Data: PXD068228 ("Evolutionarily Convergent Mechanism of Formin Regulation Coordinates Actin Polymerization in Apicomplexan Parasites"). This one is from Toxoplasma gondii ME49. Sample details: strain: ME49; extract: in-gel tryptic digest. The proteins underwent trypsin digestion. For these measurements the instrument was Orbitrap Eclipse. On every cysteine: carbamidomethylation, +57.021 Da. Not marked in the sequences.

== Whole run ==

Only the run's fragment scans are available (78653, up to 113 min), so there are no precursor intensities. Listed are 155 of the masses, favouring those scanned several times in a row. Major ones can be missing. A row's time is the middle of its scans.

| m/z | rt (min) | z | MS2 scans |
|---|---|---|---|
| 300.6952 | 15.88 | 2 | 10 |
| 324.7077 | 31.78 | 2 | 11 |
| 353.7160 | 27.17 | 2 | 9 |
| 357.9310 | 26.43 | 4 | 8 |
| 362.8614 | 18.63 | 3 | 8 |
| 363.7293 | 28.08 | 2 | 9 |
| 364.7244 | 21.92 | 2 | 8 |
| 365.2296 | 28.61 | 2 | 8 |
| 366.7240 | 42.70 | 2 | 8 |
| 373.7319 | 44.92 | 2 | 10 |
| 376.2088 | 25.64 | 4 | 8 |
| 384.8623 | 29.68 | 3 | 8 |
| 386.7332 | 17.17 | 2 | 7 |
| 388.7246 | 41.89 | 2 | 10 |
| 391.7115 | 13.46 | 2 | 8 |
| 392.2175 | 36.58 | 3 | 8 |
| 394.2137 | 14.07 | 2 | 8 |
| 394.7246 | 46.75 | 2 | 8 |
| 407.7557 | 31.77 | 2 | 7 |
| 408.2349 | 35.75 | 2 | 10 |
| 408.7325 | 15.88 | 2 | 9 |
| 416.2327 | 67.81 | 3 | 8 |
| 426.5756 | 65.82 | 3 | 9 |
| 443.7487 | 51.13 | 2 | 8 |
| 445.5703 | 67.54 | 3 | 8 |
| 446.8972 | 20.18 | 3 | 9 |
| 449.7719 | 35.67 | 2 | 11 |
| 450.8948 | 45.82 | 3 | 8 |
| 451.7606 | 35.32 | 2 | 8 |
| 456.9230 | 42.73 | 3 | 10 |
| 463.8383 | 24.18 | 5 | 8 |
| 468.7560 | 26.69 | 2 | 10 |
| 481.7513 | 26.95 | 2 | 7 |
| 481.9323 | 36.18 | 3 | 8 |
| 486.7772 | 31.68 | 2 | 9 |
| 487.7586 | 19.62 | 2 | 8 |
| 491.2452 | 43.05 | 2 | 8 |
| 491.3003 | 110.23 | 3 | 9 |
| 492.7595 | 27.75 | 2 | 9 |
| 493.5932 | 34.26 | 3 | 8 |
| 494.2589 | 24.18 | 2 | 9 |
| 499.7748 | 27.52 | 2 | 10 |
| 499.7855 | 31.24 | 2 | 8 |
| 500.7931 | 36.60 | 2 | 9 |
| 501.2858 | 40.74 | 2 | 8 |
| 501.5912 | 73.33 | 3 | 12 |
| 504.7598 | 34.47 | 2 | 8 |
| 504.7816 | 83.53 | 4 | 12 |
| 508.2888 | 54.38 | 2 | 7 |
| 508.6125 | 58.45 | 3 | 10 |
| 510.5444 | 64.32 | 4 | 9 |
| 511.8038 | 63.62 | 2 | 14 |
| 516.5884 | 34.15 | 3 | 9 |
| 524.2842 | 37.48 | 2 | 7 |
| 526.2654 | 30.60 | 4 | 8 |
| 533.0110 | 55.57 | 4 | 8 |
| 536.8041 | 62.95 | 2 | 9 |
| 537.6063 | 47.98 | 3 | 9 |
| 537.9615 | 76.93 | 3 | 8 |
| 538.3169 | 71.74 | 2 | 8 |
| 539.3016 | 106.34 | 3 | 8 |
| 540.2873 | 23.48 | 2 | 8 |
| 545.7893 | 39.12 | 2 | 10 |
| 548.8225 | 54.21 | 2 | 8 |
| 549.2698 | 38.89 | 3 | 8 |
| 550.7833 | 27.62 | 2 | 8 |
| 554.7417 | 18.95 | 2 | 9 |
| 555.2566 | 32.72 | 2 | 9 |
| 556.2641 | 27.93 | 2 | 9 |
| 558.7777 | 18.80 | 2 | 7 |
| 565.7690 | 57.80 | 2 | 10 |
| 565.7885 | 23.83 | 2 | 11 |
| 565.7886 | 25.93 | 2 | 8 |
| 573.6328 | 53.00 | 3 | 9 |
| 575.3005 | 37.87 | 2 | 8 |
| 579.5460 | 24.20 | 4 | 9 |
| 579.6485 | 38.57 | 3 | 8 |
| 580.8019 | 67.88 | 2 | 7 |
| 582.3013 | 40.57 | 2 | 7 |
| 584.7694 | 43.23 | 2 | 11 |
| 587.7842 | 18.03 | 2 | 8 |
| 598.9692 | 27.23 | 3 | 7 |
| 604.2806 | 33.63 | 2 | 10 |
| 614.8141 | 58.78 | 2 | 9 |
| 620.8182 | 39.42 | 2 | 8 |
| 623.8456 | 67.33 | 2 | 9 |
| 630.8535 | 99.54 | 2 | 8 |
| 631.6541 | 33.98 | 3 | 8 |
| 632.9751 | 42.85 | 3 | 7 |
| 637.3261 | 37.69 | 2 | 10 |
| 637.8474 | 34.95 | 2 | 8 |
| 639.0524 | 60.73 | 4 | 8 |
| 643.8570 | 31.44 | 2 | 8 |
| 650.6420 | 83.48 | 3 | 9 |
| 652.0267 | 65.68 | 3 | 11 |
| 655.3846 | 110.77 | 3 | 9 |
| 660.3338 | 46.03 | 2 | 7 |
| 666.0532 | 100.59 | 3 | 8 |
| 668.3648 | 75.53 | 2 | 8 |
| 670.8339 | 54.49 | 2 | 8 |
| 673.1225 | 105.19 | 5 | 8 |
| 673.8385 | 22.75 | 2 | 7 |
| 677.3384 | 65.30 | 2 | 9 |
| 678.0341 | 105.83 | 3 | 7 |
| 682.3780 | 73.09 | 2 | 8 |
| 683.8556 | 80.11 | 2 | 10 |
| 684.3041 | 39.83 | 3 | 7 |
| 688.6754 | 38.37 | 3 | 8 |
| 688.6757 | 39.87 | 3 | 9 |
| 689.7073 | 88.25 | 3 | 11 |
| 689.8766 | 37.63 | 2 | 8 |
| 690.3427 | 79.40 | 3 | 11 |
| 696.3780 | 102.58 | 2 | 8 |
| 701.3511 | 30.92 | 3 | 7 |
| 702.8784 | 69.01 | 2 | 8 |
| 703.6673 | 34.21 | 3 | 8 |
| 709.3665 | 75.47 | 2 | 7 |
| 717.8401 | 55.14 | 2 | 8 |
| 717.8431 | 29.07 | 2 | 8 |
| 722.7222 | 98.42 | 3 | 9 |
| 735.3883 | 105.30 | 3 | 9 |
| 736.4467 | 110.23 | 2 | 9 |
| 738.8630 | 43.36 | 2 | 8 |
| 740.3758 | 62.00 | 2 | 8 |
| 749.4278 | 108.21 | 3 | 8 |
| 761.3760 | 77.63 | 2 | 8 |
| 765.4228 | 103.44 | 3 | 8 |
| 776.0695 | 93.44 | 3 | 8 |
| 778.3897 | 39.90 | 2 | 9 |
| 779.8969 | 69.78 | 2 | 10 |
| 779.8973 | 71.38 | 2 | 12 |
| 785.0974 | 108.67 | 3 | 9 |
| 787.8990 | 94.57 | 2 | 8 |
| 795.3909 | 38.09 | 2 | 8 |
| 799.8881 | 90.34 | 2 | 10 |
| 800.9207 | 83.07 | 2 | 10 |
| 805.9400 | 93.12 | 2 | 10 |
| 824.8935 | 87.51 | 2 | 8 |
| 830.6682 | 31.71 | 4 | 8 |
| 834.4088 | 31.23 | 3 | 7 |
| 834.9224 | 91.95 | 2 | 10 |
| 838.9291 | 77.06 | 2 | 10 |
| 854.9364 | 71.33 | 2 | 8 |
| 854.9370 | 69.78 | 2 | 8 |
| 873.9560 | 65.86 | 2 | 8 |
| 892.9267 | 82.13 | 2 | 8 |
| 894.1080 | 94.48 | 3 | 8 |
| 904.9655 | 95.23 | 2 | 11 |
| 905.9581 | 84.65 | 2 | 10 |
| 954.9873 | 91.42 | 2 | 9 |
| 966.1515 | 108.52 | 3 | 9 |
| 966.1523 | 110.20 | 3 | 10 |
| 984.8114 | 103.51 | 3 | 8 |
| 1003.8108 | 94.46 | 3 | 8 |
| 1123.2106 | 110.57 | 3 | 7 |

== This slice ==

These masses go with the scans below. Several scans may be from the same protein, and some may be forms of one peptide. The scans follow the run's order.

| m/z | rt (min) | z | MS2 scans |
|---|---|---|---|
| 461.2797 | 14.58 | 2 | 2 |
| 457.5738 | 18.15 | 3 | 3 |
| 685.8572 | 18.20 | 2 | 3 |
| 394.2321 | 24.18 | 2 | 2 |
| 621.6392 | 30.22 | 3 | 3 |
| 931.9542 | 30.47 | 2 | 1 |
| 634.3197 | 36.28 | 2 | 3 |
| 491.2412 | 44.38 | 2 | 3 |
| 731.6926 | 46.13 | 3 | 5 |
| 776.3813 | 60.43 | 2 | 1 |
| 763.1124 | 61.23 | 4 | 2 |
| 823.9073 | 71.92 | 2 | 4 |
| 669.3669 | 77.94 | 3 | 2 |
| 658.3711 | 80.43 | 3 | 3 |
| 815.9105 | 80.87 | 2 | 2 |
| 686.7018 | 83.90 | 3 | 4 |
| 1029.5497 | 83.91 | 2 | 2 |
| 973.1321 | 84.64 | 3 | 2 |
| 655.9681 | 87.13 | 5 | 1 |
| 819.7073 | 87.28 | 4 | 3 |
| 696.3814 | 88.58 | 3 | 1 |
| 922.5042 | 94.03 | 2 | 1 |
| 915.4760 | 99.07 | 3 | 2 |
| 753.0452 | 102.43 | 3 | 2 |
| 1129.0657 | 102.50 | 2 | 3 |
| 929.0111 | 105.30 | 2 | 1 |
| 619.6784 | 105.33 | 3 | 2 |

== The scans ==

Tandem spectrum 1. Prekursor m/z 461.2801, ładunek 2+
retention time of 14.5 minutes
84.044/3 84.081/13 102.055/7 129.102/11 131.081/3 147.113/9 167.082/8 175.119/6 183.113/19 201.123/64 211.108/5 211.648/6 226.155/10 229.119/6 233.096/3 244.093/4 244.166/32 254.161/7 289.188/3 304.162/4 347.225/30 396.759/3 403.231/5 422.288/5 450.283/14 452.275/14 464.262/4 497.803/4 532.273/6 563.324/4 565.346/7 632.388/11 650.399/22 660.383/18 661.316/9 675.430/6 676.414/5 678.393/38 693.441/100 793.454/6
Possible identities:
- EVPRPVPK 99%
Protein: Alveolin domain containing intermediate filament IMC10 (ALV12, A0A125YHT9)
Peak annotations: 693.44 -> y6 | 201.12 -> a2 | 678.39 -> b6 | 244.17 -> y2 | 347.23 -> y6^2 | 650.40 -> a6 | 660.38 -> b6-H2O | 450.28 -> int. VPRP | 452.28 -> precursor-H2O^2 | 84.08 -> immonium K-NH3 | 129.10 -> y1-H2O | 226.16 -> y2-H2O | 147.11 -> y1 | 102.06 -> a1 | 254.16 -> int. PR | 229.12 -> b2 | 211.11 -> b2-H2O | 676.41 -> y6-NH3 | 464.26 -> b4-H2O | 396.76 -> y7^2 | 84.04 -> immonium E-H2O

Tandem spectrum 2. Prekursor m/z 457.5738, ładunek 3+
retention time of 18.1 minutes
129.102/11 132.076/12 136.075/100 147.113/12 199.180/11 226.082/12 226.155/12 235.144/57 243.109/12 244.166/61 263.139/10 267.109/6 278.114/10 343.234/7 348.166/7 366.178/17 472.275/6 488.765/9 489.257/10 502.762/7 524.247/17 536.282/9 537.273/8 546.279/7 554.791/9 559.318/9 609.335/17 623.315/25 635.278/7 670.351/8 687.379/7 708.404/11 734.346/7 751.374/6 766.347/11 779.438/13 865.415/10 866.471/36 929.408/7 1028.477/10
Possible identities:
- VYNQSAVHEVPK 99%
Protein: Alveolin domain containing intermediate filament IMC10 (ALV12, A0A125YHT9)
Peak annotations: 136.08 -> immonium Y | 244.17 -> y2 | 235.14 -> a2 | 866.47 -> y8 | 609.34 -> y5 | 366.18 -> int. VHE | 779.44 -> y7 | 243.11 -> int. NQ | 147.11 -> y1 | 226.16 -> y2-H2O | 708.40 -> y6 | 129.10 -> y1-H2O | 489.26 -> y9-NH3^2 | 1028.48 -> b9 | 278.11 -> int. YN | 263.14 -> b2 | 488.77 -> y9-H2O^2 | 554.79 -> y10^2 | 343.23 -> y3 | 546.28 -> y10-NH3^2 | 348.17 -> int. VHE-H2O | 267.11 -> int. HE | 472.28 -> y4

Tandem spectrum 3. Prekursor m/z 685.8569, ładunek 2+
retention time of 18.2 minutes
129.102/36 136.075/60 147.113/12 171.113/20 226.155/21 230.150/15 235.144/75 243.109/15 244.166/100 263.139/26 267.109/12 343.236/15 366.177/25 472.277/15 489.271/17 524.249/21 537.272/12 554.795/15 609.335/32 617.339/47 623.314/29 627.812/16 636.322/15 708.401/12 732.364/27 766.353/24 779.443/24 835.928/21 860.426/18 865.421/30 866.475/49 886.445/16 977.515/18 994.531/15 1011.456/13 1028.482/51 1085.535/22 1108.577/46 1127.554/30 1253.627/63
Same neutral mass as scan 2, at another charge and at about the same time. Recurring here: scan 2's y2, y3, y4, y5, y6, y7, y8 and y10^2.
Possible identities:
- VYNQSAVHEVPK 99%
Protein: Alveolin domain containing intermediate filament IMC10 (ALV12, A0A125YHT9)
Peak annotations: 244.17 -> y2 | 235.14 -> a2 | 1253.63 -> y11-H2O | 136.08 -> immonium Y | 1028.48 -> b9 | 866.48 -> y8 | 1108.58 -> y10 | 129.10 -> y1-H2O | 609.34 -> y5 | 1127.55 -> b10 | 263.14 -> b2 | 366.18 -> int. VHE | 779.44 -> y7 | 226.16 -> y2-H2O | 171.11 -> int. AV | 977.52 -> y9-NH3 | 627.81 -> y11-NH3^2 | 994.53 -> y9 | 243.11 -> int. NQ | 343.24 -> y3 | 472.28 -> y4 | 636.32 -> y11^2 | 554.80 -> y10^2 | 1011.46 -> b9-NH3 | 708.40 -> y6 | 147.11 -> y1 | 267.11 -> int. HE

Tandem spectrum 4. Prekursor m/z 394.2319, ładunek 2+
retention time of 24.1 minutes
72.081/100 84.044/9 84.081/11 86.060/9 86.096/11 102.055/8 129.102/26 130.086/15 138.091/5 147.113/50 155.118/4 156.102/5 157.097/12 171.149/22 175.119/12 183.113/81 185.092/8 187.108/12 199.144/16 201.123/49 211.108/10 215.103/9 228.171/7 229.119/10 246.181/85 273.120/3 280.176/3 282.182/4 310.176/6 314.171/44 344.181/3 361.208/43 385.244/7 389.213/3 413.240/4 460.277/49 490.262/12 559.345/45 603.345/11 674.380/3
Possible identities:
- EVVVDVK 99%
Protein: Alveolin domain containing intermediate filament IMC10 (ALV12, A0A125YHT9)
Peak annotations: 72.08 -> immonium V | 246.18 -> y2 | 147.11 -> y1 | 201.12 -> a2 | 460.28 -> y4 | 559.35 -> y5 | 314.17 -> int. VVD | 361.21 -> y3 | 129.10 -> y1-H2O | 171.15 -> int. VV-CO | 199.14 -> int. VV | 130.09 -> y1-NH3 | 187.11 -> int. VD-CO | 84.08 -> immonium K-NH3 | 229.12 -> b2 | 211.11 -> b2-H2O | 84.04 -> immonium E-H2O | 215.10 -> int. VD | 102.06 -> a1 | 228.17 -> y2-H2O | 310.18 -> b3-H2O | 413.24 -> int. VVVD | 280.18 -> y5^2 | 344.18 -> y3-NH3

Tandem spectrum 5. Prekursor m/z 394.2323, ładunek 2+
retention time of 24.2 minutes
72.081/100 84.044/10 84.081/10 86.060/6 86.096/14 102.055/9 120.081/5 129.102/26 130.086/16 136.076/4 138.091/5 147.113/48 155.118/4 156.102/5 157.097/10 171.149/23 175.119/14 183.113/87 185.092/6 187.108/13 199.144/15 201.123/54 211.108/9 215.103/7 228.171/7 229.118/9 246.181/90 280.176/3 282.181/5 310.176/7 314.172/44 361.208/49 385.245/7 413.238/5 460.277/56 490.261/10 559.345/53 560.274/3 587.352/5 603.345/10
Same precursor as scan 4 and at about the same time. Shared peaks include that scan's b2, y1, y2, y3, y4, y5 and y5^2.
Possible identities:
- EVVVDVK 99%
Protein: Alveolin domain containing intermediate filament IMC10 (ALV12, A0A125YHT9)
Peak annotations: 72.08 -> immonium V | 246.18 -> y2 | 460.28 -> y4 | 201.12 -> a2 | 559.35 -> y5 | 361.21 -> y3 | 147.11 -> y1 | 314.17 -> int. VVD | 129.10 -> y1-H2O | 171.15 -> int. VV-CO | 130.09 -> y1-NH3 | 199.14 -> int. VV | 187.11 -> int. VD-CO | 84.04 -> immonium E-H2O | 84.08 -> immonium K-NH3 | 229.12 -> b2 | 102.06 -> a1 | 211.11 -> b2-H2O | 215.10 -> int. VD | 228.17 -> y2-H2O | 310.18 -> b3-H2O | 413.24 -> int. VVVD | 280.18 -> y5^2

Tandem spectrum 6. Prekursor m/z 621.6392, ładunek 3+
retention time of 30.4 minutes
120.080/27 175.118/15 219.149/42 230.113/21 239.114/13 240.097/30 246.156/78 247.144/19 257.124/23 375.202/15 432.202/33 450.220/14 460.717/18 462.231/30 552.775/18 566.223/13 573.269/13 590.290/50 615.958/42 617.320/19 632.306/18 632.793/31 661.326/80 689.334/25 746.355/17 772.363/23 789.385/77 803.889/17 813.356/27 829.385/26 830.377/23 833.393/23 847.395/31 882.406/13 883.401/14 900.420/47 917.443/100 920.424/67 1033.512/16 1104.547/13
Possible identities:
- FVQQENTVQQAQTDAR 99%
Protein: Alveolin domain containing intermediate filament IMC10 (ALV12, A0A125YHT9)
Peak annotations: 917.44 -> y8 | 661.33 -> y6 | 246.16 -> y2 | 789.39 -> y7 | 590.29 -> y5 | 900.42 -> y8-NH3 | 615.96 -> precursor-NH3^3 | 219.15 -> a2 | 847.40 -> b7 | 462.23 -> y4 | 120.08 -> immonium F | 829.39 -> b7-H2O | 772.36 -> y7-NH3 | 257.12 -> int. QQ | 230.11 -> int. QT | 247.14 -> b2 | 632.31 -> b5 | 375.20 -> b3 | 175.12 -> y1 | 450.22 -> y8-H2O^2
Probable co-eluting peptide: QETQLCAISSEGKPCR, 3+, precursor 621.96. Ions: 432.20 -> y3 | 617.32 -> y5 | 833.39 -> y7 | 920.42 -> y8 | 1033.51 -> y9 | 1104.55 -> y10

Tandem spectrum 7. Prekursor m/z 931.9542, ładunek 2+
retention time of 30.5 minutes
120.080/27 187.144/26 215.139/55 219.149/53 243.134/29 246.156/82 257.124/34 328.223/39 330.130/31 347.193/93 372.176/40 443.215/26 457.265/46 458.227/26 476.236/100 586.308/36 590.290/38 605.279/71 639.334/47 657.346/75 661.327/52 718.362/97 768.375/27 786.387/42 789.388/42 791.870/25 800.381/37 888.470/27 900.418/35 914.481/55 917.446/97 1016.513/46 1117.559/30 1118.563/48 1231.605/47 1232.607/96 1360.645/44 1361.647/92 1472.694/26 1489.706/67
The same neutral mass as scan 6, at another charge and at about the same time. Recurring here: scan 6's y2, y5, y6, y7 and y8.
Possible identities:
- FVQQENTVQQAQTDAR 99%
Protein: Alveolin domain containing intermediate filament IMC10 (ALV12, A0A125YHT9)
Peak annotations: 917.45 -> y8 | 246.16 -> y2 | 219.15 -> a2 | 661.33 -> y6 | 1231.61 -> y11 | 1016.51 -> y9 | 1360.65 -> y12 | 789.39 -> y7 | 590.29 -> y5 | 900.42 -> y8-NH3 | 1117.56 -> y10 | 120.08 -> immonium F

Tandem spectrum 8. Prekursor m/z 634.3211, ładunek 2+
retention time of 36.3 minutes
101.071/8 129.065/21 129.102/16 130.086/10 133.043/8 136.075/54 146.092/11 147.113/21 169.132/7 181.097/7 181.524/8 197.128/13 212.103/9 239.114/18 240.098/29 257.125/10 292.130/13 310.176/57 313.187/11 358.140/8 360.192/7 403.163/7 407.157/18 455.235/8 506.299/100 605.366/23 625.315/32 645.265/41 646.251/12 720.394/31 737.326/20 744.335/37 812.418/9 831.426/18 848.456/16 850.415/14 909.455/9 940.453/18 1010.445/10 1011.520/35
Possible identities:
- QQYQDVPVYK 99%
Protein: Alveolin domain containing intermediate filament IMC10 (ALV12, A0A125YHT9)
Peak annotations: 506.30 -> y4 | 310.18 -> y2 | 136.08 -> immonium Y | 645.27 -> b5-H2O | 744.34 -> b6-H2O | 1011.52 -> y8 | 625.32 -> precursor-H2O^2 | 720.39 -> y6 | 240.10 -> b2-NH3 | 605.37 -> y5 | 147.11 -> y1 | 940.45 -> b8-H2O | 407.16 -> int. YQD | 831.43 -> y7-NH3 | 239.11 -> b2-H2O | 129.10 -> y1-H2O | 848.46 -> y7 | 197.13 -> int. VP | 292.13 -> int. QY | 646.25 -> b5-NH3 | 130.09 -> y1-NH3 | 257.13 -> b2 | 101.07 -> a1 | 169.13 -> int. VP-CO | 403.16 -> b3-NH3 | 360.19 -> int. PVY

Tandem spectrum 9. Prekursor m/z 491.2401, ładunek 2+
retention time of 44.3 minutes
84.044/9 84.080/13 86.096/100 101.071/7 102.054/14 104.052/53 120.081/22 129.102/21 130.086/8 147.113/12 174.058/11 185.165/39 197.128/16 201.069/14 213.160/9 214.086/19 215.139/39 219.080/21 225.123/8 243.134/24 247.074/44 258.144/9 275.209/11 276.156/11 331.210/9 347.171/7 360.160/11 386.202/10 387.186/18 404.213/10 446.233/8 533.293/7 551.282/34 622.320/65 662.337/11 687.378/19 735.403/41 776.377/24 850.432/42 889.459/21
Possible identities:
- MDIAFQEK 99%
Protein: Alveolin domain containing intermediate filament IMC10 (ALV12, A0A125YHT9)
Peak annotations: 86.10 -> immonium L/I | 622.32 -> y5 | 104.05 -> immonium M | 247.07 -> b2 | 850.43 -> y7 | 735.40 -> y6 | 551.28 -> y4 | 120.08 -> immonium F | 129.10 -> y1-H2O | 219.08 -> a2 | 387.19 -> y3-NH3 | 102.05 -> immonium E | 84.08 -> immonium K-NH3 | 147.11 -> y1 | 360.16 -> b3 | 276.16 -> y2 | 386.20 -> y3-H2O | 404.21 -> y3 | 84.04 -> immonium E-H2O | 258.14 -> y2-H2O | 130.09 -> y1-NH3 | 101.07 -> immonium Q | 347.17 -> int. AFQ
Probable co-eluting peptide: VIELELNEEEKK, 3+, precursor 491.60. Ions: 213.16 -> b2 | 275.21 -> y2 | 533.29 -> y4 | 662.34 -> y5 | 776.38 -> y6 | 889.46 -> y7

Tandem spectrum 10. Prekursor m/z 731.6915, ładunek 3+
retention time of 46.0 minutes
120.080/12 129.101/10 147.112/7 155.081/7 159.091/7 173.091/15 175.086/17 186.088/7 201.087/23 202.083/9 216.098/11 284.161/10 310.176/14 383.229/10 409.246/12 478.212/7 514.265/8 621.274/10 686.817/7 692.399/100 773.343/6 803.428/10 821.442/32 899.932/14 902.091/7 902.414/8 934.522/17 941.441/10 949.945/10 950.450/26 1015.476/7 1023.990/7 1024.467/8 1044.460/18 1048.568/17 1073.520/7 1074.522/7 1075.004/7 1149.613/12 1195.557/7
Possible identities:
- AEGQAGKDDTATNLEPSVVYK 90%
Protein: Alveolin domain containing intermediate filament IMC10 (ALV12, A0A125YHT9)
Peak annotations: 692.40 -> y6 | 821.44 -> y7 | 201.09 -> b2 | 1044.46 -> b11 | 934.52 -> y8 | 1048.57 -> y9 | 173.09 -> a2 | 310.18 -> y2 | 409.25 -> y3 | 1149.61 -> y10 | 216.10 -> int. TN | 284.16 -> int. PSV | 621.27 -> b13-H2O^2 | 129.10 -> y1-H2O | 383.23 -> int. PSVV | 803.43 -> y7-H2O | 1023.99 -> b20^2 | 1015.48 -> b20-NH3^2 | 686.82 -> b14^2 | 478.21 -> b10-H2O^2 | 186.09 -> int. GQ | 147.11 -> y1

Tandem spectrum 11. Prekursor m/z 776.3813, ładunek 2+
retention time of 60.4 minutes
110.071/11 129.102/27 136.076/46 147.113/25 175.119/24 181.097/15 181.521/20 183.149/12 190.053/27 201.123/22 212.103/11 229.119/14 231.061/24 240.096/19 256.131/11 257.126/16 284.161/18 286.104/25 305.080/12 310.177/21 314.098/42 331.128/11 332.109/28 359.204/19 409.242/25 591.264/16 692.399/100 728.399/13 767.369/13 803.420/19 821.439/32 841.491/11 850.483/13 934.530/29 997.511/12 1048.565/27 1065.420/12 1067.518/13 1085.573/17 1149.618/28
Compared with scan 10, this peptide measures about 641.30 Da lighter. The peaks in common include scan 10's y1, y2, y3, y6, y7, y8, y9 and y10.
Possible identities:
- DDTATNLEPSVVYK 99%
Protein: Alveolin domain containing intermediate filament IMC10 (ALV12, A0A125YHT9)
Peak annotations: 692.40 -> y6 | 136.08 -> immonium Y | 314.10 -> b3-H2O | 821.44 -> y7 | 934.53 -> y8 | 1149.62 -> y10 | 332.11 -> b3 | 1048.57 -> y9 | 129.10 -> y1-H2O | 147.11 -> y1 | 409.24 -> y3 | 231.06 -> b2 | 310.18 -> y2 | 803.42 -> y7-H2O | 284.16 -> int. PSV | 767.37 -> precursor-H2O^2

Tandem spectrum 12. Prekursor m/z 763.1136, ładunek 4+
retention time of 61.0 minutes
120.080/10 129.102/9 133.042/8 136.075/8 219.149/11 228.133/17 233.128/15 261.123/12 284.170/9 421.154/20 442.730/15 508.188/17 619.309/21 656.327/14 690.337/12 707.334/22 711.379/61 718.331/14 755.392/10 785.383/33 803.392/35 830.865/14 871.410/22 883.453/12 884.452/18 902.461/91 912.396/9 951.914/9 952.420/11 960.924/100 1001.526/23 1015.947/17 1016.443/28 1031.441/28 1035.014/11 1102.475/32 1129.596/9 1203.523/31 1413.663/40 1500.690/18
Possible identities:
- FVKEDPSVVQPYCSPLTACCPGTATHK 99%
Protein: Alveolin domain containing intermediate filament IMC10 (ALV12, A0A125YHT9)
Peak annotations: 960.92 -> y17^2 | 902.46 -> b8 | 711.38 -> y7 | 1413.66 -> y13 | 803.39 -> b7 | 785.38 -> b7-H2O | 1102.48 -> y10 | 1203.52 -> y11 | 1016.44 -> y18-NH3^2 | 1031.44 -> y9 | 1001.53 -> b9 | 871.41 -> y8 | 707.33 -> y13^2 | 619.31 -> b5 | 421.15 -> int. PYC | 1500.69 -> y14 | 884.45 -> b8-H2O | 1015.95 -> y18-H2O^2 | 228.13 -> int. VQ | 508.19 -> int. PYCS | 233.13 -> int. PY-CO | 442.73 -> b8-H2O^2 | 830.87 -> y15^2 | 261.12 -> int. PY | 219.15 -> a2 | 952.42 -> y17-H2O^2 isotope | 120.08 -> immonium F | 129.10 -> y1-H2O | 912.40 -> y16^2 | 1129.60 -> b10 | 951.91 -> y17-H2O^2 | 284.17 -> y2 | 136.08 -> immonium Y | 133.04 -> immonium C(cam)

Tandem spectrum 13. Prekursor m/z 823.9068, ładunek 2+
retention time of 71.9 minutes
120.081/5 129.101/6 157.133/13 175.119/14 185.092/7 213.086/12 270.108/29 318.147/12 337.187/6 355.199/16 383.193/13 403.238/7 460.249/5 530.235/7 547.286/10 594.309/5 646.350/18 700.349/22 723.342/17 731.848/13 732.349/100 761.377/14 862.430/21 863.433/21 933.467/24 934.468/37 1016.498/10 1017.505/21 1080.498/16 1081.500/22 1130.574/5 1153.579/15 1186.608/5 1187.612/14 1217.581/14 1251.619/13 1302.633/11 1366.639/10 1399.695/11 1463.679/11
Possible identities:
- ALPDGLM[Oxidation]ATDVSGLDR 99%
Protein: Alveolin domain containing intermediate filament IMC10 (ALV12, A0A125YHT9)
Peak annotations: 270.11 -> int. PDG | 933.47 -> y9 | 863.43 -> y8 isotope | 862.43 -> y8 | 646.35 -> y6 | 723.34 -> y14-NH3^2 | 1080.50 -> y10 | 175.12 -> y1 | 761.38 -> y7 | 731.85 -> y14^2 | 157.13 -> a2 | 383.19 -> int. LPDG | 318.15 -> int. GLM[Oxidation] | 1016.50 -> y10-CH4SO | 547.29 -> y5 | 1186.61 -> y12-CH4SO | 460.25 -> y4

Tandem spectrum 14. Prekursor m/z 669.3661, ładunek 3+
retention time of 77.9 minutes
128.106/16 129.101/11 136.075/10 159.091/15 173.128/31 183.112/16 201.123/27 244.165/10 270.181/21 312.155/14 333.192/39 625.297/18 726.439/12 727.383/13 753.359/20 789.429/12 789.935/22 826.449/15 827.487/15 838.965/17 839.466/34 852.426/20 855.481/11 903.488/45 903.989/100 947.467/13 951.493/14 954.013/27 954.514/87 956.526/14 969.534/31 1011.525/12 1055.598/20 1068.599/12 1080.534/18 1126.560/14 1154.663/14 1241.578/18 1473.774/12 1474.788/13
Possible identities:
- VTEVVK[Trimethyl]EVEVVQYEWK 85%
Protein: Alveolin domain containing intermediate filament IMC10 (ALV12, A0A125YHT9)
Peak annotations: 903.49 -> y14^2 | 333.19 -> y2 | 839.47 -> y13^2 isotope | 173.13 -> a2 | 201.12 -> b2 | 954.01 -> y15^2 | 789.94 -> y12^2 isotope | 753.36 -> y5 | 852.43 -> y6 | 1055.60 -> b9 | 1080.53 -> y8 | 625.30 -> y4 | 838.97 -> y13^2 | 183.11 -> b2-H2O | 159.09 -> immonium W | 827.49 -> b7 | 951.49 -> y7 | 1154.66 -> b10 | 312.16 -> b3-H2O | 789.43 -> y12^2 | 129.10 -> y1-H2O | 136.08 -> immonium Y

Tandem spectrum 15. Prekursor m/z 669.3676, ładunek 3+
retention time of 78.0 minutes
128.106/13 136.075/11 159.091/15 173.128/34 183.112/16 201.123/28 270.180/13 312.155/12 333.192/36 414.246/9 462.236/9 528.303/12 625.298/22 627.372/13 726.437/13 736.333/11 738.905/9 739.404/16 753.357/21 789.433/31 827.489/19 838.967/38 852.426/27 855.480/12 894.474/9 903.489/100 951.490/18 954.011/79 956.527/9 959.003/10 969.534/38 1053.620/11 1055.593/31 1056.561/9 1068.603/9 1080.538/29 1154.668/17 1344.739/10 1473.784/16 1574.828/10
Same precursor as scan 14 and at about the same time. Recurring here: that scan's y5, y6, y7, y8, y12^2, y13^2, y14^2 and y15^2.
Possible identities:
- VTEVVK[Trimethyl]EVEVVQYEWK 85%
Protein: Alveolin domain containing intermediate filament IMC10 (ALV12, A0A125YHT9)
Peak annotations: 903.49 -> y14^2 | 954.01 -> y15^2 | 838.97 -> y13^2 | 333.19 -> y2 | 173.13 -> a2 | 789.43 -> y12^2 | 1055.59 -> b9 | 1080.54 -> y8 | 201.12 -> b2 | 852.43 -> y6 | 625.30 -> y4 | 753.36 -> y5 | 827.49 -> b7 | 951.49 -> y7 | 1154.67 -> b10 | 183.11 -> b2-H2O | 159.09 -> immonium W | 627.37 -> b11^2 | 312.16 -> b3-H2O | 528.30 -> b5 | 736.33 -> y5-NH3 | 136.08 -> immonium Y | 462.24 -> y3 | 414.25 -> b7^2

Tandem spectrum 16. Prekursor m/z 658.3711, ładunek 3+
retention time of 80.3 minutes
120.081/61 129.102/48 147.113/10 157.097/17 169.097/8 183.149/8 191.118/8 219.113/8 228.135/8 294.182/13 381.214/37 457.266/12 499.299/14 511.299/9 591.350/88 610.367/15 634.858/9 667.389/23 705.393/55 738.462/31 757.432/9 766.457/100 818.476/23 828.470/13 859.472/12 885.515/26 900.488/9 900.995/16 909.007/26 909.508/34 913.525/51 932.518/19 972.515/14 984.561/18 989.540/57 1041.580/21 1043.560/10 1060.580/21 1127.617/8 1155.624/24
Possible identities:
- GVVSRPAVFAGNLNPISFK 99%
Protein: Alveolin domain containing intermediate filament IMC10 (ALV12, A0A125YHT9)
Peak annotations: 766.46 -> b8 | 591.35 -> y5 | 120.08 -> immonium F | 989.54 -> y9 | 705.39 -> y6 | 913.53 -> b9 | 129.10 -> a2 | 381.21 -> y3 | 909.51 -> y17^2 isotope | 738.46 -> a8 | 909.01 -> y17^2 | 1155.62 -> b12 | 818.48 -> y7 | 667.39 -> b7 | 1060.58 -> y10 | 1041.58 -> b11 | 932.52 -> y8 | 984.56 -> b10 | 157.10 -> b2 | 901.00 -> y17-NH3^2 isotope | 972.52 -> y9-NH3 | 499.30 -> b5 | 294.18 -> y2 | 859.47 -> y16^2 | 457.27 -> b9^2 | 147.11 -> y1 | 1043.56 -> y10-NH3 | 900.49 -> y17-NH3^2 | 634.86 -> b13^2 | 191.12 -> int. FA-CO | 169.10 -> int. PA | 228.14 -> int. NL | 219.11 -> int. FA

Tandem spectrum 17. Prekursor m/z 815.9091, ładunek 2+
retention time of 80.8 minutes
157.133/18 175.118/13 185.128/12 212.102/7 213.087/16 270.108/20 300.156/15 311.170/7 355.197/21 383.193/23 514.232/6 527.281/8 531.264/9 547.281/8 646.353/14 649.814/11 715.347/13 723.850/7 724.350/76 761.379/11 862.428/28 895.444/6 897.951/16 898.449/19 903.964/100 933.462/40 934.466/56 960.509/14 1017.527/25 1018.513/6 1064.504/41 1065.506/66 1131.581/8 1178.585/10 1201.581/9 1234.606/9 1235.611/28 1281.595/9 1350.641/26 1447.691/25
Against scan 13, this peptide measures about 16.00 Da lighter. Shared peaks include that scan's y1, y5, y6, y7, y8 and y9. Shifted by that mass, divided by the ion's charge: that scan's y10 to 1064.50, y14^2 to 723.85.
Possible identities:
- ALPDGLMATDVSGLDR 99%
Protein: Alveolin domain containing intermediate filament IMC10 (ALV12, A0A125YHT9)
Peak annotations: 1064.50 -> y10 | 933.46 -> y9 | 862.43 -> y8 | 383.19 -> int. LPDG | 270.11 -> int. PDG | 157.13 -> a2 | 646.35 -> y6 | 175.12 -> y1 | 185.13 -> b2 | 761.38 -> y7 | 1234.61 -> y12 | 547.28 -> y5 | 723.85 -> y14^2 | 514.23 -> int. PDGLM

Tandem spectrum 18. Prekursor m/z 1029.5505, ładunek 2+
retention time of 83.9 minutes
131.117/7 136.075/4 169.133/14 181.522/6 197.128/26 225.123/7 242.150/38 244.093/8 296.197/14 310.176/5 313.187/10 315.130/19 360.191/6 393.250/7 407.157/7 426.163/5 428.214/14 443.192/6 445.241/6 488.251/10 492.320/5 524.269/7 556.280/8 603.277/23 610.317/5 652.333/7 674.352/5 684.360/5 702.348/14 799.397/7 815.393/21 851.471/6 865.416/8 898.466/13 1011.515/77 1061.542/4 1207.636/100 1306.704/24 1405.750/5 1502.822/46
Possible identities:
- LQADQPVVPVPVYQDVYK 99%
Protein: Alveolin domain containing intermediate filament IMC10 (ALV12, A0A125YHT9)
Peak annotations: 1207.64 -> y10 | 1011.52 -> y8 | 1502.82 -> y13 | 242.15 -> b2 | 197.13 -> int. PV | 1306.70 -> y11 | 603.28 -> int. PVYQD | 815.39 -> y6 | 315.13 -> int. QAD | 169.13 -> int. PV-CO | 428.21 -> b4 | 702.35 -> int. PVYQDV | 296.20 -> int. PVV | 313.19 -> b3 | 488.25 -> int. PVYQ | 244.09 -> int. DQ | 652.33 -> y5 | 225.12 -> b2-NH3 | 393.25 -> int. PVVP | 407.16 -> int. YQD | 524.27 -> y4 | 360.19 -> int. PVY | 443.19 -> int. QADQ | 492.32 -> int. PVVPV | 310.18 -> y2 | 136.08 -> immonium Y

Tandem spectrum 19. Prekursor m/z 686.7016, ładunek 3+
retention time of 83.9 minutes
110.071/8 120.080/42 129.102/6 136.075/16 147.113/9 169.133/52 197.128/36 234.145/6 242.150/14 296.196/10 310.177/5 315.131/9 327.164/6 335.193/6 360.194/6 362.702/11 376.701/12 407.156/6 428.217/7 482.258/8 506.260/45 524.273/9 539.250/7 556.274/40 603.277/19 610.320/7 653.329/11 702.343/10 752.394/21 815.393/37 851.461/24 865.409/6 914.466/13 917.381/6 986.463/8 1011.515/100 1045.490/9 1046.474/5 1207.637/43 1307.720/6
The same neutral mass as scan 18, in a different charge state and at about the same time. Shared peaks include that scan's b2, b4, y2, y4, y6, y8 and y10.
Possible identities:
- LQADQPVVPVPVYQDVYK 99%
Protein: Alveolin domain containing intermediate filament IMC10 (ALV12, A0A125YHT9)
Peak annotations: 1011.52 -> y8 | 169.13 -> int. PV-CO | 506.26 -> y8^2 | 1207.64 -> y10 | 556.27 -> b5 | 815.39 -> y6 | 197.13 -> int. PV | 851.46 -> b8 | 752.39 -> b7 | 603.28 -> int. PVYQD | 136.08 -> immonium Y | 242.15 -> b2 | 914.47 -> y7 | 653.33 -> b6 | 296.20 -> int. PVV | 702.34 -> int. PVYQDV | 524.27 -> y4 | 147.11 -> y1 | 315.13 -> int. QAD | 428.22 -> b4 | 539.25 -> b5-NH3 | 129.10 -> y1-H2O | 360.19 -> int. PVY | 407.16 -> int. YQD | 310.18 -> y2

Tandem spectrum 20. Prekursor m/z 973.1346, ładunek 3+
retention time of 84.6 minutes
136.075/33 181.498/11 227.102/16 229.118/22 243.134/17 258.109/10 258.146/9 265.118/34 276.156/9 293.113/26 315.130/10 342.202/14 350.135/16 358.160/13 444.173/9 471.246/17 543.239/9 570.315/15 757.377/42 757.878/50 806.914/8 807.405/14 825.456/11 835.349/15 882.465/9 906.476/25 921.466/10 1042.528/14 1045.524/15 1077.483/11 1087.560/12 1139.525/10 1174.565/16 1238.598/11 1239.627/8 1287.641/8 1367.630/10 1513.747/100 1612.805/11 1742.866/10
Possible identities:
- YEGEQEVIEVEVPEIEYKDTYVEK 90%
Protein: Alveolin domain containing intermediate filament IMC10 (ALV12, A0A125YHT9)
Peak annotations: 1513.75 -> y12 | 757.88 -> y12^2 isotope | 757.38 -> y12^2 | 265.12 -> a2 | 136.08 -> immonium Y | 293.11 -> b2 | 229.12 -> int. EV | 471.25 -> int. EVIE | 243.13 -> int. IE | 350.14 -> b3 | 1174.57 -> y9 | 227.10 -> int. PE | 835.35 -> b7 | 1045.52 -> y8 | 342.20 -> int. EVI | 358.16 -> int. EVE | 1077.48 -> b9 | 1612.81 -> y13 | 258.11 -> int. EQ | 315.13 -> int. GEQ | 444.17 -> int. EGEQ | 258.15 -> y2-H2O | 276.16 -> y2 | 882.47 -> y7 | 806.91 -> y13^2 | 1287.64 -> y10

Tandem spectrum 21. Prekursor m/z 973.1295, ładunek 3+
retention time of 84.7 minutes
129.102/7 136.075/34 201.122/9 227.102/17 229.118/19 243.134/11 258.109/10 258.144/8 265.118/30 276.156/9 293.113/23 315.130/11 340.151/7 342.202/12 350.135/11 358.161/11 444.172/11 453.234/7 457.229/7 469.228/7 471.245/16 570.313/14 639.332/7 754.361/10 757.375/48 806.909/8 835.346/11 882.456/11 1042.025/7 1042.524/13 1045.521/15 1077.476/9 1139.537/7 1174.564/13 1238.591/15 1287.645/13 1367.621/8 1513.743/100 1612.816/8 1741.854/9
The same precursor as scan 20 and at about the same time. The peaks in common include scan 20's y7, y8, y9, y10, y12, y12^2, y13 and y13^2.
Possible identities:
- YEGEQEVIEVEVPEIEYKDTYVEK 90%
Protein: Alveolin domain containing intermediate filament IMC10 (ALV12, A0A125YHT9)
Peak annotations: 1513.74 -> y12 | 757.38 -> y12^2 | 136.08 -> immonium Y | 265.12 -> a2 | 293.11 -> b2 | 229.12 -> int. EV | 227.10 -> int. PE | 471.25 -> int. EVIE | 1045.52 -> y8 | 1174.56 -> y9 | 1042.52 -> y17^2 isotope | 1287.65 -> y10 | 342.20 -> int. EVI | 350.14 -> b3 | 243.13 -> int. IE | 835.35 -> b7 | 315.13 -> int. GEQ | 358.16 -> int. EVE | 444.17 -> int. EGEQ | 882.46 -> y7 | 258.11 -> int. EQ | 754.36 -> y6 | 1077.48 -> b9 | 201.12 -> int. EV-CO | 276.16 -> y2 | 1741.85 -> y14 | 806.91 -> y13^2 | 258.14 -> y2-H2O | 1612.82 -> y13 | 129.10 -> y1-H2O | 340.15 -> int. EVE-H2O | 1042.03 -> y17^2 | 639.33 -> y5 | 457.23 -> int. EVEV | 469.23 -> int. PEIE

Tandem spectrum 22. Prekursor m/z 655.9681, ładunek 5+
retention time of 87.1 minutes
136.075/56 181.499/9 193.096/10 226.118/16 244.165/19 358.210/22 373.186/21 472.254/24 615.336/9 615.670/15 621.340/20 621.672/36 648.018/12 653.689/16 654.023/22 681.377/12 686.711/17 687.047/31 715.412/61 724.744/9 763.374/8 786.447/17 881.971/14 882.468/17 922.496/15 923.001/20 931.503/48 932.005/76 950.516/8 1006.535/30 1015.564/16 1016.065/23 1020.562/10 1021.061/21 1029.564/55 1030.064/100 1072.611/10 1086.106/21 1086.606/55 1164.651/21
Possible identities:
- EVAVHTEK[Trimethyl]LVDRDVEVPVLVGYAPQFVPK 30%
Protein: Alveolin domain containing intermediate filament IMC10 (ALV12, A0A125YHT9), if the peptide is right
Peak annotations: 1030.06 -> b18^2 isotope | 932.01 -> b16^2 isotope | 715.41 -> y6 | 136.08 -> immonium Y | 1029.56 -> b18^2 | 931.50 -> b16^2 | 621.67 -> b16^3 isotope | 687.05 -> b18^3 isotope | 1006.54 -> y9 | 472.25 -> int. PQFV | 358.21 -> y6^2 | 654.02 -> b17^3 isotope | 373.19 -> int. PQF | 1086.11 -> b19^2 | 1021.06 -> b18-H2O^2 isotope | 621.34 -> b16^3 | 923.00 -> b16-H2O^2 isotope | 244.17 -> y2 | 882.47 -> b15^2 isotope | 786.45 -> y7 | 686.71 -> b18^3 | 653.69 -> b17^3 | 226.12 -> int. PQ | 922.50 -> b16-H2O^2 | 881.97 -> b15^2 | 1020.56 -> b18-H2O^2

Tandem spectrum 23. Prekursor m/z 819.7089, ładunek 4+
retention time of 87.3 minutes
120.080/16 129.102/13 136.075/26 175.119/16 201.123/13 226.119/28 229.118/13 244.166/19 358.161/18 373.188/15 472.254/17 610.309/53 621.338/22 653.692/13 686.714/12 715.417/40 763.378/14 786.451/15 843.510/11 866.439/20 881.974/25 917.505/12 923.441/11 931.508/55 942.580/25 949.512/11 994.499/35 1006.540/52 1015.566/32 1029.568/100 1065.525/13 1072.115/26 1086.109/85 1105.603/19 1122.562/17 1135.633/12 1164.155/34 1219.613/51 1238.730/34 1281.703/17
Possible identities:
- EVAVHTEK[Trimethyl]LVDRDVEVPVLVGYAPQFVPK 30%
Protein: Alveolin domain containing intermediate filament IMC10 (ALV12, A0A125YHT9), if the peptide is right
Peak annotations: 1029.57 -> b18^2 | 1086.11 -> b19^2 | 931.51 -> b16^2 | 1006.54 -> y9 | 715.42 -> y6 | 1164.16 -> b21^2 | 226.12 -> int. PQ | 136.08 -> immonium Y | 881.97 -> b15^2 | 621.34 -> b16^3 | 244.17 -> y2 | 1105.60 -> y10 | 472.25 -> int. PQFV | 120.08 -> immonium F | 786.45 -> y7 | 373.19 -> int. PQF | 229.12 -> b2 | 129.10 -> y1-H2O | 201.12 -> a2 | 653.69 -> b17^3 | 686.71 -> b18^3 | 1135.63 -> b20^2 | 949.51 -> y8

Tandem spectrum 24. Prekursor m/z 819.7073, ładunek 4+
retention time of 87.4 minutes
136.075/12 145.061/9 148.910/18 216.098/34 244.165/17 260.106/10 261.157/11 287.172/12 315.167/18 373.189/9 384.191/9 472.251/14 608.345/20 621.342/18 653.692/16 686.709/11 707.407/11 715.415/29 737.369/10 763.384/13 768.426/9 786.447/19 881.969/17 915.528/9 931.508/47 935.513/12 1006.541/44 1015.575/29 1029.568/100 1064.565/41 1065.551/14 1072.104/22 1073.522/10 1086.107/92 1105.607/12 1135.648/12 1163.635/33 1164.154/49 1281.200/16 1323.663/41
Possible identities:
- EVAVHTEK[Trimethyl]LVDRDVEVPVLVGYAPQFVPK 30%
Protein: Alveolin domain containing intermediate filament IMC10 (ALV12, A0A125YHT9), if the peptide is right
Peak annotations: 1029.57 -> b18^2 | 1086.11 -> b19^2 | 1164.15 -> b21^2 | 931.51 -> b16^2 | 1006.54 -> y9 | 1064.57 -> y19^2 | 715.42 -> y6 | 786.45 -> y7 | 621.34 -> b16^3 | 881.97 -> b15^2 | 244.17 -> y2 | 1281.20 -> b23^2 | 653.69 -> b17^3 | 1105.61 -> y10 | 1135.65 -> b20^2 | 136.08 -> immonium Y | 686.71 -> b18^3 | 373.19 -> int. PQF

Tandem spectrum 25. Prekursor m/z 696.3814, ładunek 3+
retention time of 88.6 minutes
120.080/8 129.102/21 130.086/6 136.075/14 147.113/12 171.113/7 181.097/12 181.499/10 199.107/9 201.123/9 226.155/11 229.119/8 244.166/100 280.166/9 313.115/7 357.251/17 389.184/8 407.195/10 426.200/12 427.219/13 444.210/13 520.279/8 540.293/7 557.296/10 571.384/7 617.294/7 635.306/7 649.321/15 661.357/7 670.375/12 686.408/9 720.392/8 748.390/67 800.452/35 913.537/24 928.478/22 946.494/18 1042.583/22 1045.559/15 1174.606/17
Possible identities:
- DKYIEVPTVELNDTIIPK 99%
Protein: Alveolin domain containing intermediate filament IMC10 (ALV12, A0A125YHT9)
Peak annotations: 244.17 -> y2 | 748.39 -> b6 | 800.45 -> y7 | 913.54 -> y8 | 1042.58 -> y9 | 928.48 -> b8-H2O | 129.10 -> y1-H2O | 946.49 -> b8 | 1174.61 -> b10 | 357.25 -> y3 | 1045.56 -> b9 | 649.32 -> b5 | 136.08 -> immonium Y | 444.21 -> int. LNDT | 427.22 -> int. EVPT | 181.10 -> int. PT-H2O | 670.38 -> y12^2 | 147.11 -> y1 | 226.16 -> y2-H2O | 407.20 -> b3 | 686.41 -> y6 | 199.11 -> int. PT | 201.12 -> int. TV | 389.18 -> b3-H2O | 520.28 -> b4 | 720.39 -> a6 | 229.12 -> int. EV | 171.11 -> int. PT-CO | 571.38 -> y5 | 130.09 -> y1-NH3

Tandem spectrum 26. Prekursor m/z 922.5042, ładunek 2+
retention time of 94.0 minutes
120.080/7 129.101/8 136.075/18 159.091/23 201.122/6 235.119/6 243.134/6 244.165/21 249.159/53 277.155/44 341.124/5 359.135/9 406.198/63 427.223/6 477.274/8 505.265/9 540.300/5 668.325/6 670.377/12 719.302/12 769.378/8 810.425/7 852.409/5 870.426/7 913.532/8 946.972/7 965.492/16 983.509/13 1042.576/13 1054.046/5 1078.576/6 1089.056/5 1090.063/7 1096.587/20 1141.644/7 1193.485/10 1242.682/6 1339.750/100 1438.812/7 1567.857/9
Relative to scan 25, the neutral mass is about 243.13 Da lighter. Recurring here: scan 25's y2, y8, y9 and y12^2. Shifted by that mass: scan 25's b4 to 277.16 (b2 here), b5 to 406.20 (b3 here), b6 to 505.27 (b4 here).
Possible identities:
- YIEVPTVELNDTIIPK 99%
Protein: Alveolin domain containing intermediate filament IMC10 (ALV12, A0A125YHT9)
Peak annotations: 1339.75 -> y12 | 406.20 -> b3 | 249.16 -> a2 | 277.16 -> b2 | 244.17 -> y2 | 136.08 -> immonium Y | 1042.58 -> y9 | 670.38 -> y12^2 | 505.27 -> b4 | 1567.86 -> y14 | 129.10 -> y1-H2O | 477.27 -> a4 | 913.53 -> y8 | 1438.81 -> y13 | 1141.64 -> y10 | 1242.68 -> y11 | 201.12 -> int. TV | 243.13 -> int. IE | 540.30 -> int. PTVEL

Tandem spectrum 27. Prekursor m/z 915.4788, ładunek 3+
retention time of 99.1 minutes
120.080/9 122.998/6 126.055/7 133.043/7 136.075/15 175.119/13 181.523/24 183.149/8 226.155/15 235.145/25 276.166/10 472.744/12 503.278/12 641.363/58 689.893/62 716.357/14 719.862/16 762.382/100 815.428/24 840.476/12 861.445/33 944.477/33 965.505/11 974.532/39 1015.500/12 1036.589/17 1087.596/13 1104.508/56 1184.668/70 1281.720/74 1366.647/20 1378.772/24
Possible identities:
- YVPKFDVELDCPPPIIVPYPETR 90%
Protein: Alveolin domain containing intermediate filament IMC10 (ALV12, A0A125YHT9)
Peak annotations: 762.38 -> y6 | 1281.72 -> y11 | 1184.67 -> y10 | 689.89 -> y12^2 | 641.36 -> y11^2 | 974.53 -> y8 | 861.45 -> y7 | 235.15 -> a2 | 1378.77 -> y12 | 1366.65 -> b11 | 136.08 -> immonium Y | 226.16 -> int. PK | 716.36 -> int. PKFDVE | 175.12 -> y1 | 276.17 -> y2 | 120.08 -> immonium F | 133.04 -> immonium C(cam)

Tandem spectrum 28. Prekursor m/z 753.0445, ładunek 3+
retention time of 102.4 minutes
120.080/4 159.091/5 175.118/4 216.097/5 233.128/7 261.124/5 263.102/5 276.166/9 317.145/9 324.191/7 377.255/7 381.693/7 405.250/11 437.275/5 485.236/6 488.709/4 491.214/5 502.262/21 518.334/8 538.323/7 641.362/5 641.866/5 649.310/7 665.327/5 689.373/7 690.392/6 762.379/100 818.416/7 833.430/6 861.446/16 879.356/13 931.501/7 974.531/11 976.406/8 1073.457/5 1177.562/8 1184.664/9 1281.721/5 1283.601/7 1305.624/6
Against scan 27, this peptide measures about 487.30 Da lighter. Shared peaks include that scan's y1, y2, y6, y7, y8, y10, y11 and y11^2. Shifted by that mass: scan 27's b11 to 879.36 (b7 here).
Possible identities:
- FDVELDCPPPIIVPYPETR 99%
Protein: Alveolin domain containing intermediate filament IMC10 (ALV12, A0A125YHT9)
Peak annotations: 762.38 -> y6 | 502.26 -> y4 | 861.45 -> y7 | 879.36 -> b7 | 974.53 -> y8 | 405.25 -> int. PPPI | 276.17 -> y2 | 1184.66 -> y10 | 518.33 -> int. PPPII | 976.41 -> b8 | 1283.60 -> b11 | 233.13 -> int. PY-CO | 818.42 -> y14-H2O^2 | 381.69 -> y6^2 | 485.24 -> y4-NH3 | 263.10 -> b2 | 491.21 -> b4 | 665.33 -> y5 | 1281.72 -> y11 | 641.87 -> y11^2 isotope | 1073.46 -> b9 | 641.36 -> y11^2 | 261.12 -> int. PY | 175.12 -> y1 | 120.08 -> immonium F
Probable co-eluting peptide: TVQDMLEWLQSR, 2+, precursor 753.37. Ions: 689.37 -> y5 | 931.50 -> y7 | 1177.56 -> y9 | 1305.62 -> y10

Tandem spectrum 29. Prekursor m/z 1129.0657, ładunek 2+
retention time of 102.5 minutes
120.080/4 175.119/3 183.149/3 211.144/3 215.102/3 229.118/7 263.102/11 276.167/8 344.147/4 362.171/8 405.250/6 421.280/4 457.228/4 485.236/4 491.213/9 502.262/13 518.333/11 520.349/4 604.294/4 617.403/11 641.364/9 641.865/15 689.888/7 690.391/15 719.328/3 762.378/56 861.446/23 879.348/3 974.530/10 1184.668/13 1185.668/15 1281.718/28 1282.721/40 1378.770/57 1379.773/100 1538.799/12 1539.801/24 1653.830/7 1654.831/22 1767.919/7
The same neutral mass as scan 28, at another charge and at about the same time. Shared peaks include scan 28's y2, y4, y6, y7, y8, y10, y11 and y11^2.
Possible identities:
- FDVELDCPPPIIVPYPETR 99%
Protein: Alveolin domain containing intermediate filament IMC10 (ALV12, A0A125YHT9)
Peak annotations: 1378.77 -> y12 | 762.38 -> y6 | 1282.72 -> y11 isotope | 1281.72 -> y11 | 861.45 -> y7 | 1185.67 -> y10 isotope | 641.87 -> y11^2 isotope | 502.26 -> y4 | 1184.67 -> y10 | 1538.80 -> y13 | 617.40 -> int. PPPIIV | 263.10 -> b2 | 518.33 -> int. PPPII | 974.53 -> y8 | 641.36 -> y11^2 | 491.21 -> b4 | 276.17 -> y2 | 362.17 -> b3 | 689.89 -> y12^2 | 229.12 -> int. VE | 1653.83 -> y14 | 405.25 -> int. PPPI | 344.15 -> int. DVE | 120.08 -> immonium F | 485.24 -> y4-NH3 | 421.28 -> int. PPII | 520.35 -> int. PPIIV | 604.29 -> b5 | 457.23 -> int. DVEL | 215.10 -> int. DV | 211.14 -> int. PI | 175.12 -> y1 | 719.33 -> b6 | 879.35 -> b7 | 183.15 -> int. PI-CO

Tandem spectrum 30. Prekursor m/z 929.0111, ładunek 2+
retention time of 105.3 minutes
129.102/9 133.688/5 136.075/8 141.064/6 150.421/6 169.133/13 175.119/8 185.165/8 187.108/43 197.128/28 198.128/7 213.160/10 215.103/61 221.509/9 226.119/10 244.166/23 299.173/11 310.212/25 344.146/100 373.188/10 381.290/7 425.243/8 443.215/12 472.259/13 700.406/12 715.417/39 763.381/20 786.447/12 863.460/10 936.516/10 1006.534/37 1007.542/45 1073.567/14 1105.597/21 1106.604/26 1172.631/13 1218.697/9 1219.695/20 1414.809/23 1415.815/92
Possible identities:
- DVEVPVLVGYAPQFVPK 99%
Protein: Alveolin domain containing intermediate filament IMC10 (ALV12, A0A125YHT9)
Peak annotations: 344.15 -> b3 | 215.10 -> b2 | 1007.54 -> y9 isotope | 187.11 -> a2 | 715.42 -> y6 | 1006.53 -> y9 | 197.13 -> int. VP | 1106.60 -> y10 isotope | 310.21 -> int. PVL | 1414.81 -> y13 | 244.17 -> y2 | 1105.60 -> y10 | 169.13 -> int. VP-CO | 472.26 -> int. PQFV | 786.45 -> y7 | 443.22 -> b4 | 226.12 -> int. PQ | 373.19 -> int. PQF | 213.16 -> int. VL | 1218.70 -> y11 | 129.10 -> y1-H2O | 136.08 -> immonium Y | 425.24 -> int. VEVP | 185.17 -> int. VL-CO

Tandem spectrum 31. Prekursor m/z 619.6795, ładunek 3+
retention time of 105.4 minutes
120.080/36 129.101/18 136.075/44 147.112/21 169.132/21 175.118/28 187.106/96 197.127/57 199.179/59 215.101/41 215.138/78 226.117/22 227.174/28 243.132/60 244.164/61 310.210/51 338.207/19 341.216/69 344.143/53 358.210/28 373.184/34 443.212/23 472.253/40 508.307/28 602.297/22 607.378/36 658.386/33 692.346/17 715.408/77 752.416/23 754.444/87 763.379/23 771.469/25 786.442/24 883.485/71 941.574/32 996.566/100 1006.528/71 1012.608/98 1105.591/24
The same neutral mass as scan 30, in a different charge state and at about the same time. Shared peaks include scan 30's b2, b3, b4, y2, y6, y7, y9 and y10.
Possible identities:
- DVEVPVLVGYAPQFVPK 99%
Protein: Alveolin domain containing intermediate filament IMC10 (ALV12, A0A125YHT9)
Peak annotations: 187.11 -> a2 | 715.41 -> y6 | 1006.53 -> y9 | 244.16 -> y2 | 344.14 -> b3 | 310.21 -> int. PVL | 136.08 -> immonium Y | 215.10 -> b2 | 472.25 -> int. PQFV | 120.08 -> immonium F | 373.18 -> int. PQF | 358.21 -> y6^2 | 1105.59 -> y10 | 786.44 -> y7 | 752.42 -> b7 | 443.21 -> b4 | 147.11 -> y1 | 129.10 -> y1-H2O
Probable co-eluting peptide: EILEFVTFLK, 2+, precursor 619.86. Ions: 243.13 -> b2 | 508.31 -> y4 | 607.38 -> y5 | 754.44 -> y6 | 883.49 -> y7 | 996.57 -> y8

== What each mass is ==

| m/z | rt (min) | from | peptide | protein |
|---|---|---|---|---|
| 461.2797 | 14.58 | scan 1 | EVPRPVPK | ALV12 |
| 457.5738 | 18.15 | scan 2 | VYNQSAVHEVPK | ALV12 |
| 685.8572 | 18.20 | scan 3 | VYNQSAVHEVPK | ALV12 |
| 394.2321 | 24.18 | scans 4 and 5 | EVVVDVK | ALV12 |
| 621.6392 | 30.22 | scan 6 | FVQQENTVQQAQTDAR | ALV12 |
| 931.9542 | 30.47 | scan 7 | FVQQENTVQQAQTDAR | ALV12 |
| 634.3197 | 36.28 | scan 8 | QQYQDVPVYK | ALV12 |
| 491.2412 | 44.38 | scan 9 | MDIAFQEK | ALV12 |
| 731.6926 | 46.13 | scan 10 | AEGQAGKDDTATNLEPSVVYK | ALV12 |
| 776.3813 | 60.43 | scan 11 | DDTATNLEPSVVYK | ALV12 |
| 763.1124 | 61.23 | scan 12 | FVKEDPSVVQPYCSPLTACCPGTATHK | ALV12 |
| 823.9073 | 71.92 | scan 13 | ALPDGLM[Oxidation]ATDVSGLDR | ALV12 |
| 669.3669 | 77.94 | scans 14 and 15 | VTEVVK[Trimethyl]EVEVVQYEWK | ALV12 |
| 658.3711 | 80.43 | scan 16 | GVVSRPAVFAGNLNPISFK | ALV12 |
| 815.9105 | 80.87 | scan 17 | ALPDGLMATDVSGLDR | ALV12 |
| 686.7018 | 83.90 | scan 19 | LQADQPVVPVPVYQDVYK | ALV12 |
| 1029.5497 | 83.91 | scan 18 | LQADQPVVPVPVYQDVYK | ALV12 |
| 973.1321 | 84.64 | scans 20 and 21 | YEGEQEVIEVEVPEIEYKDTYVEK | ALV12 |
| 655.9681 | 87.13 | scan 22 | EVAVHTEK[Trimethyl]LVDRDVEVPVLVGYAPQFVPK (only a guess) | ALV12, if the peptide is right |
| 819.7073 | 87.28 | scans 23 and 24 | EVAVHTEK[Trimethyl]LVDRDVEVPVLVGYAPQFVPK (only a guess) | ALV12, if the peptide is right |
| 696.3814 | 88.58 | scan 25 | DKYIEVPTVELNDTIIPK | ALV12 |
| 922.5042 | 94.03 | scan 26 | YIEVPTVELNDTIIPK | ALV12 |
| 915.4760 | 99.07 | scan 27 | YVPKFDVELDCPPPIIVPYPETR | ALV12 |
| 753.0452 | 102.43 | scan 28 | FDVELDCPPPIIVPYPETR | ALV12 |
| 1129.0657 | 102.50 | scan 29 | FDVELDCPPPIIVPYPETR | ALV12 |
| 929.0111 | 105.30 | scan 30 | DVEVPVLVGYAPQFVPK | ALV12 |
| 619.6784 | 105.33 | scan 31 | DVEVPVLVGYAPQFVPK | ALV12 |

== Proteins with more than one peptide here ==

- Scans 1, 2, 3, 4, 5, 6, 7, 8, 9, 10, 11, 12, 13, 14, 15, 16, 17, 18, 19, 20, 21, 25, 26, 27, 28, 29, 30 and 31: 19 peptides of Alveolin domain containing intermediate filament IMC10 (ALV12, A0A125YHT9). These scans cover residues 33-50, 52-89, 102-118, 123-161, 168-243, 407-446, 469-484 and 530-545 of its 560 residues. Scans 22, 23 and 24 may belong here too.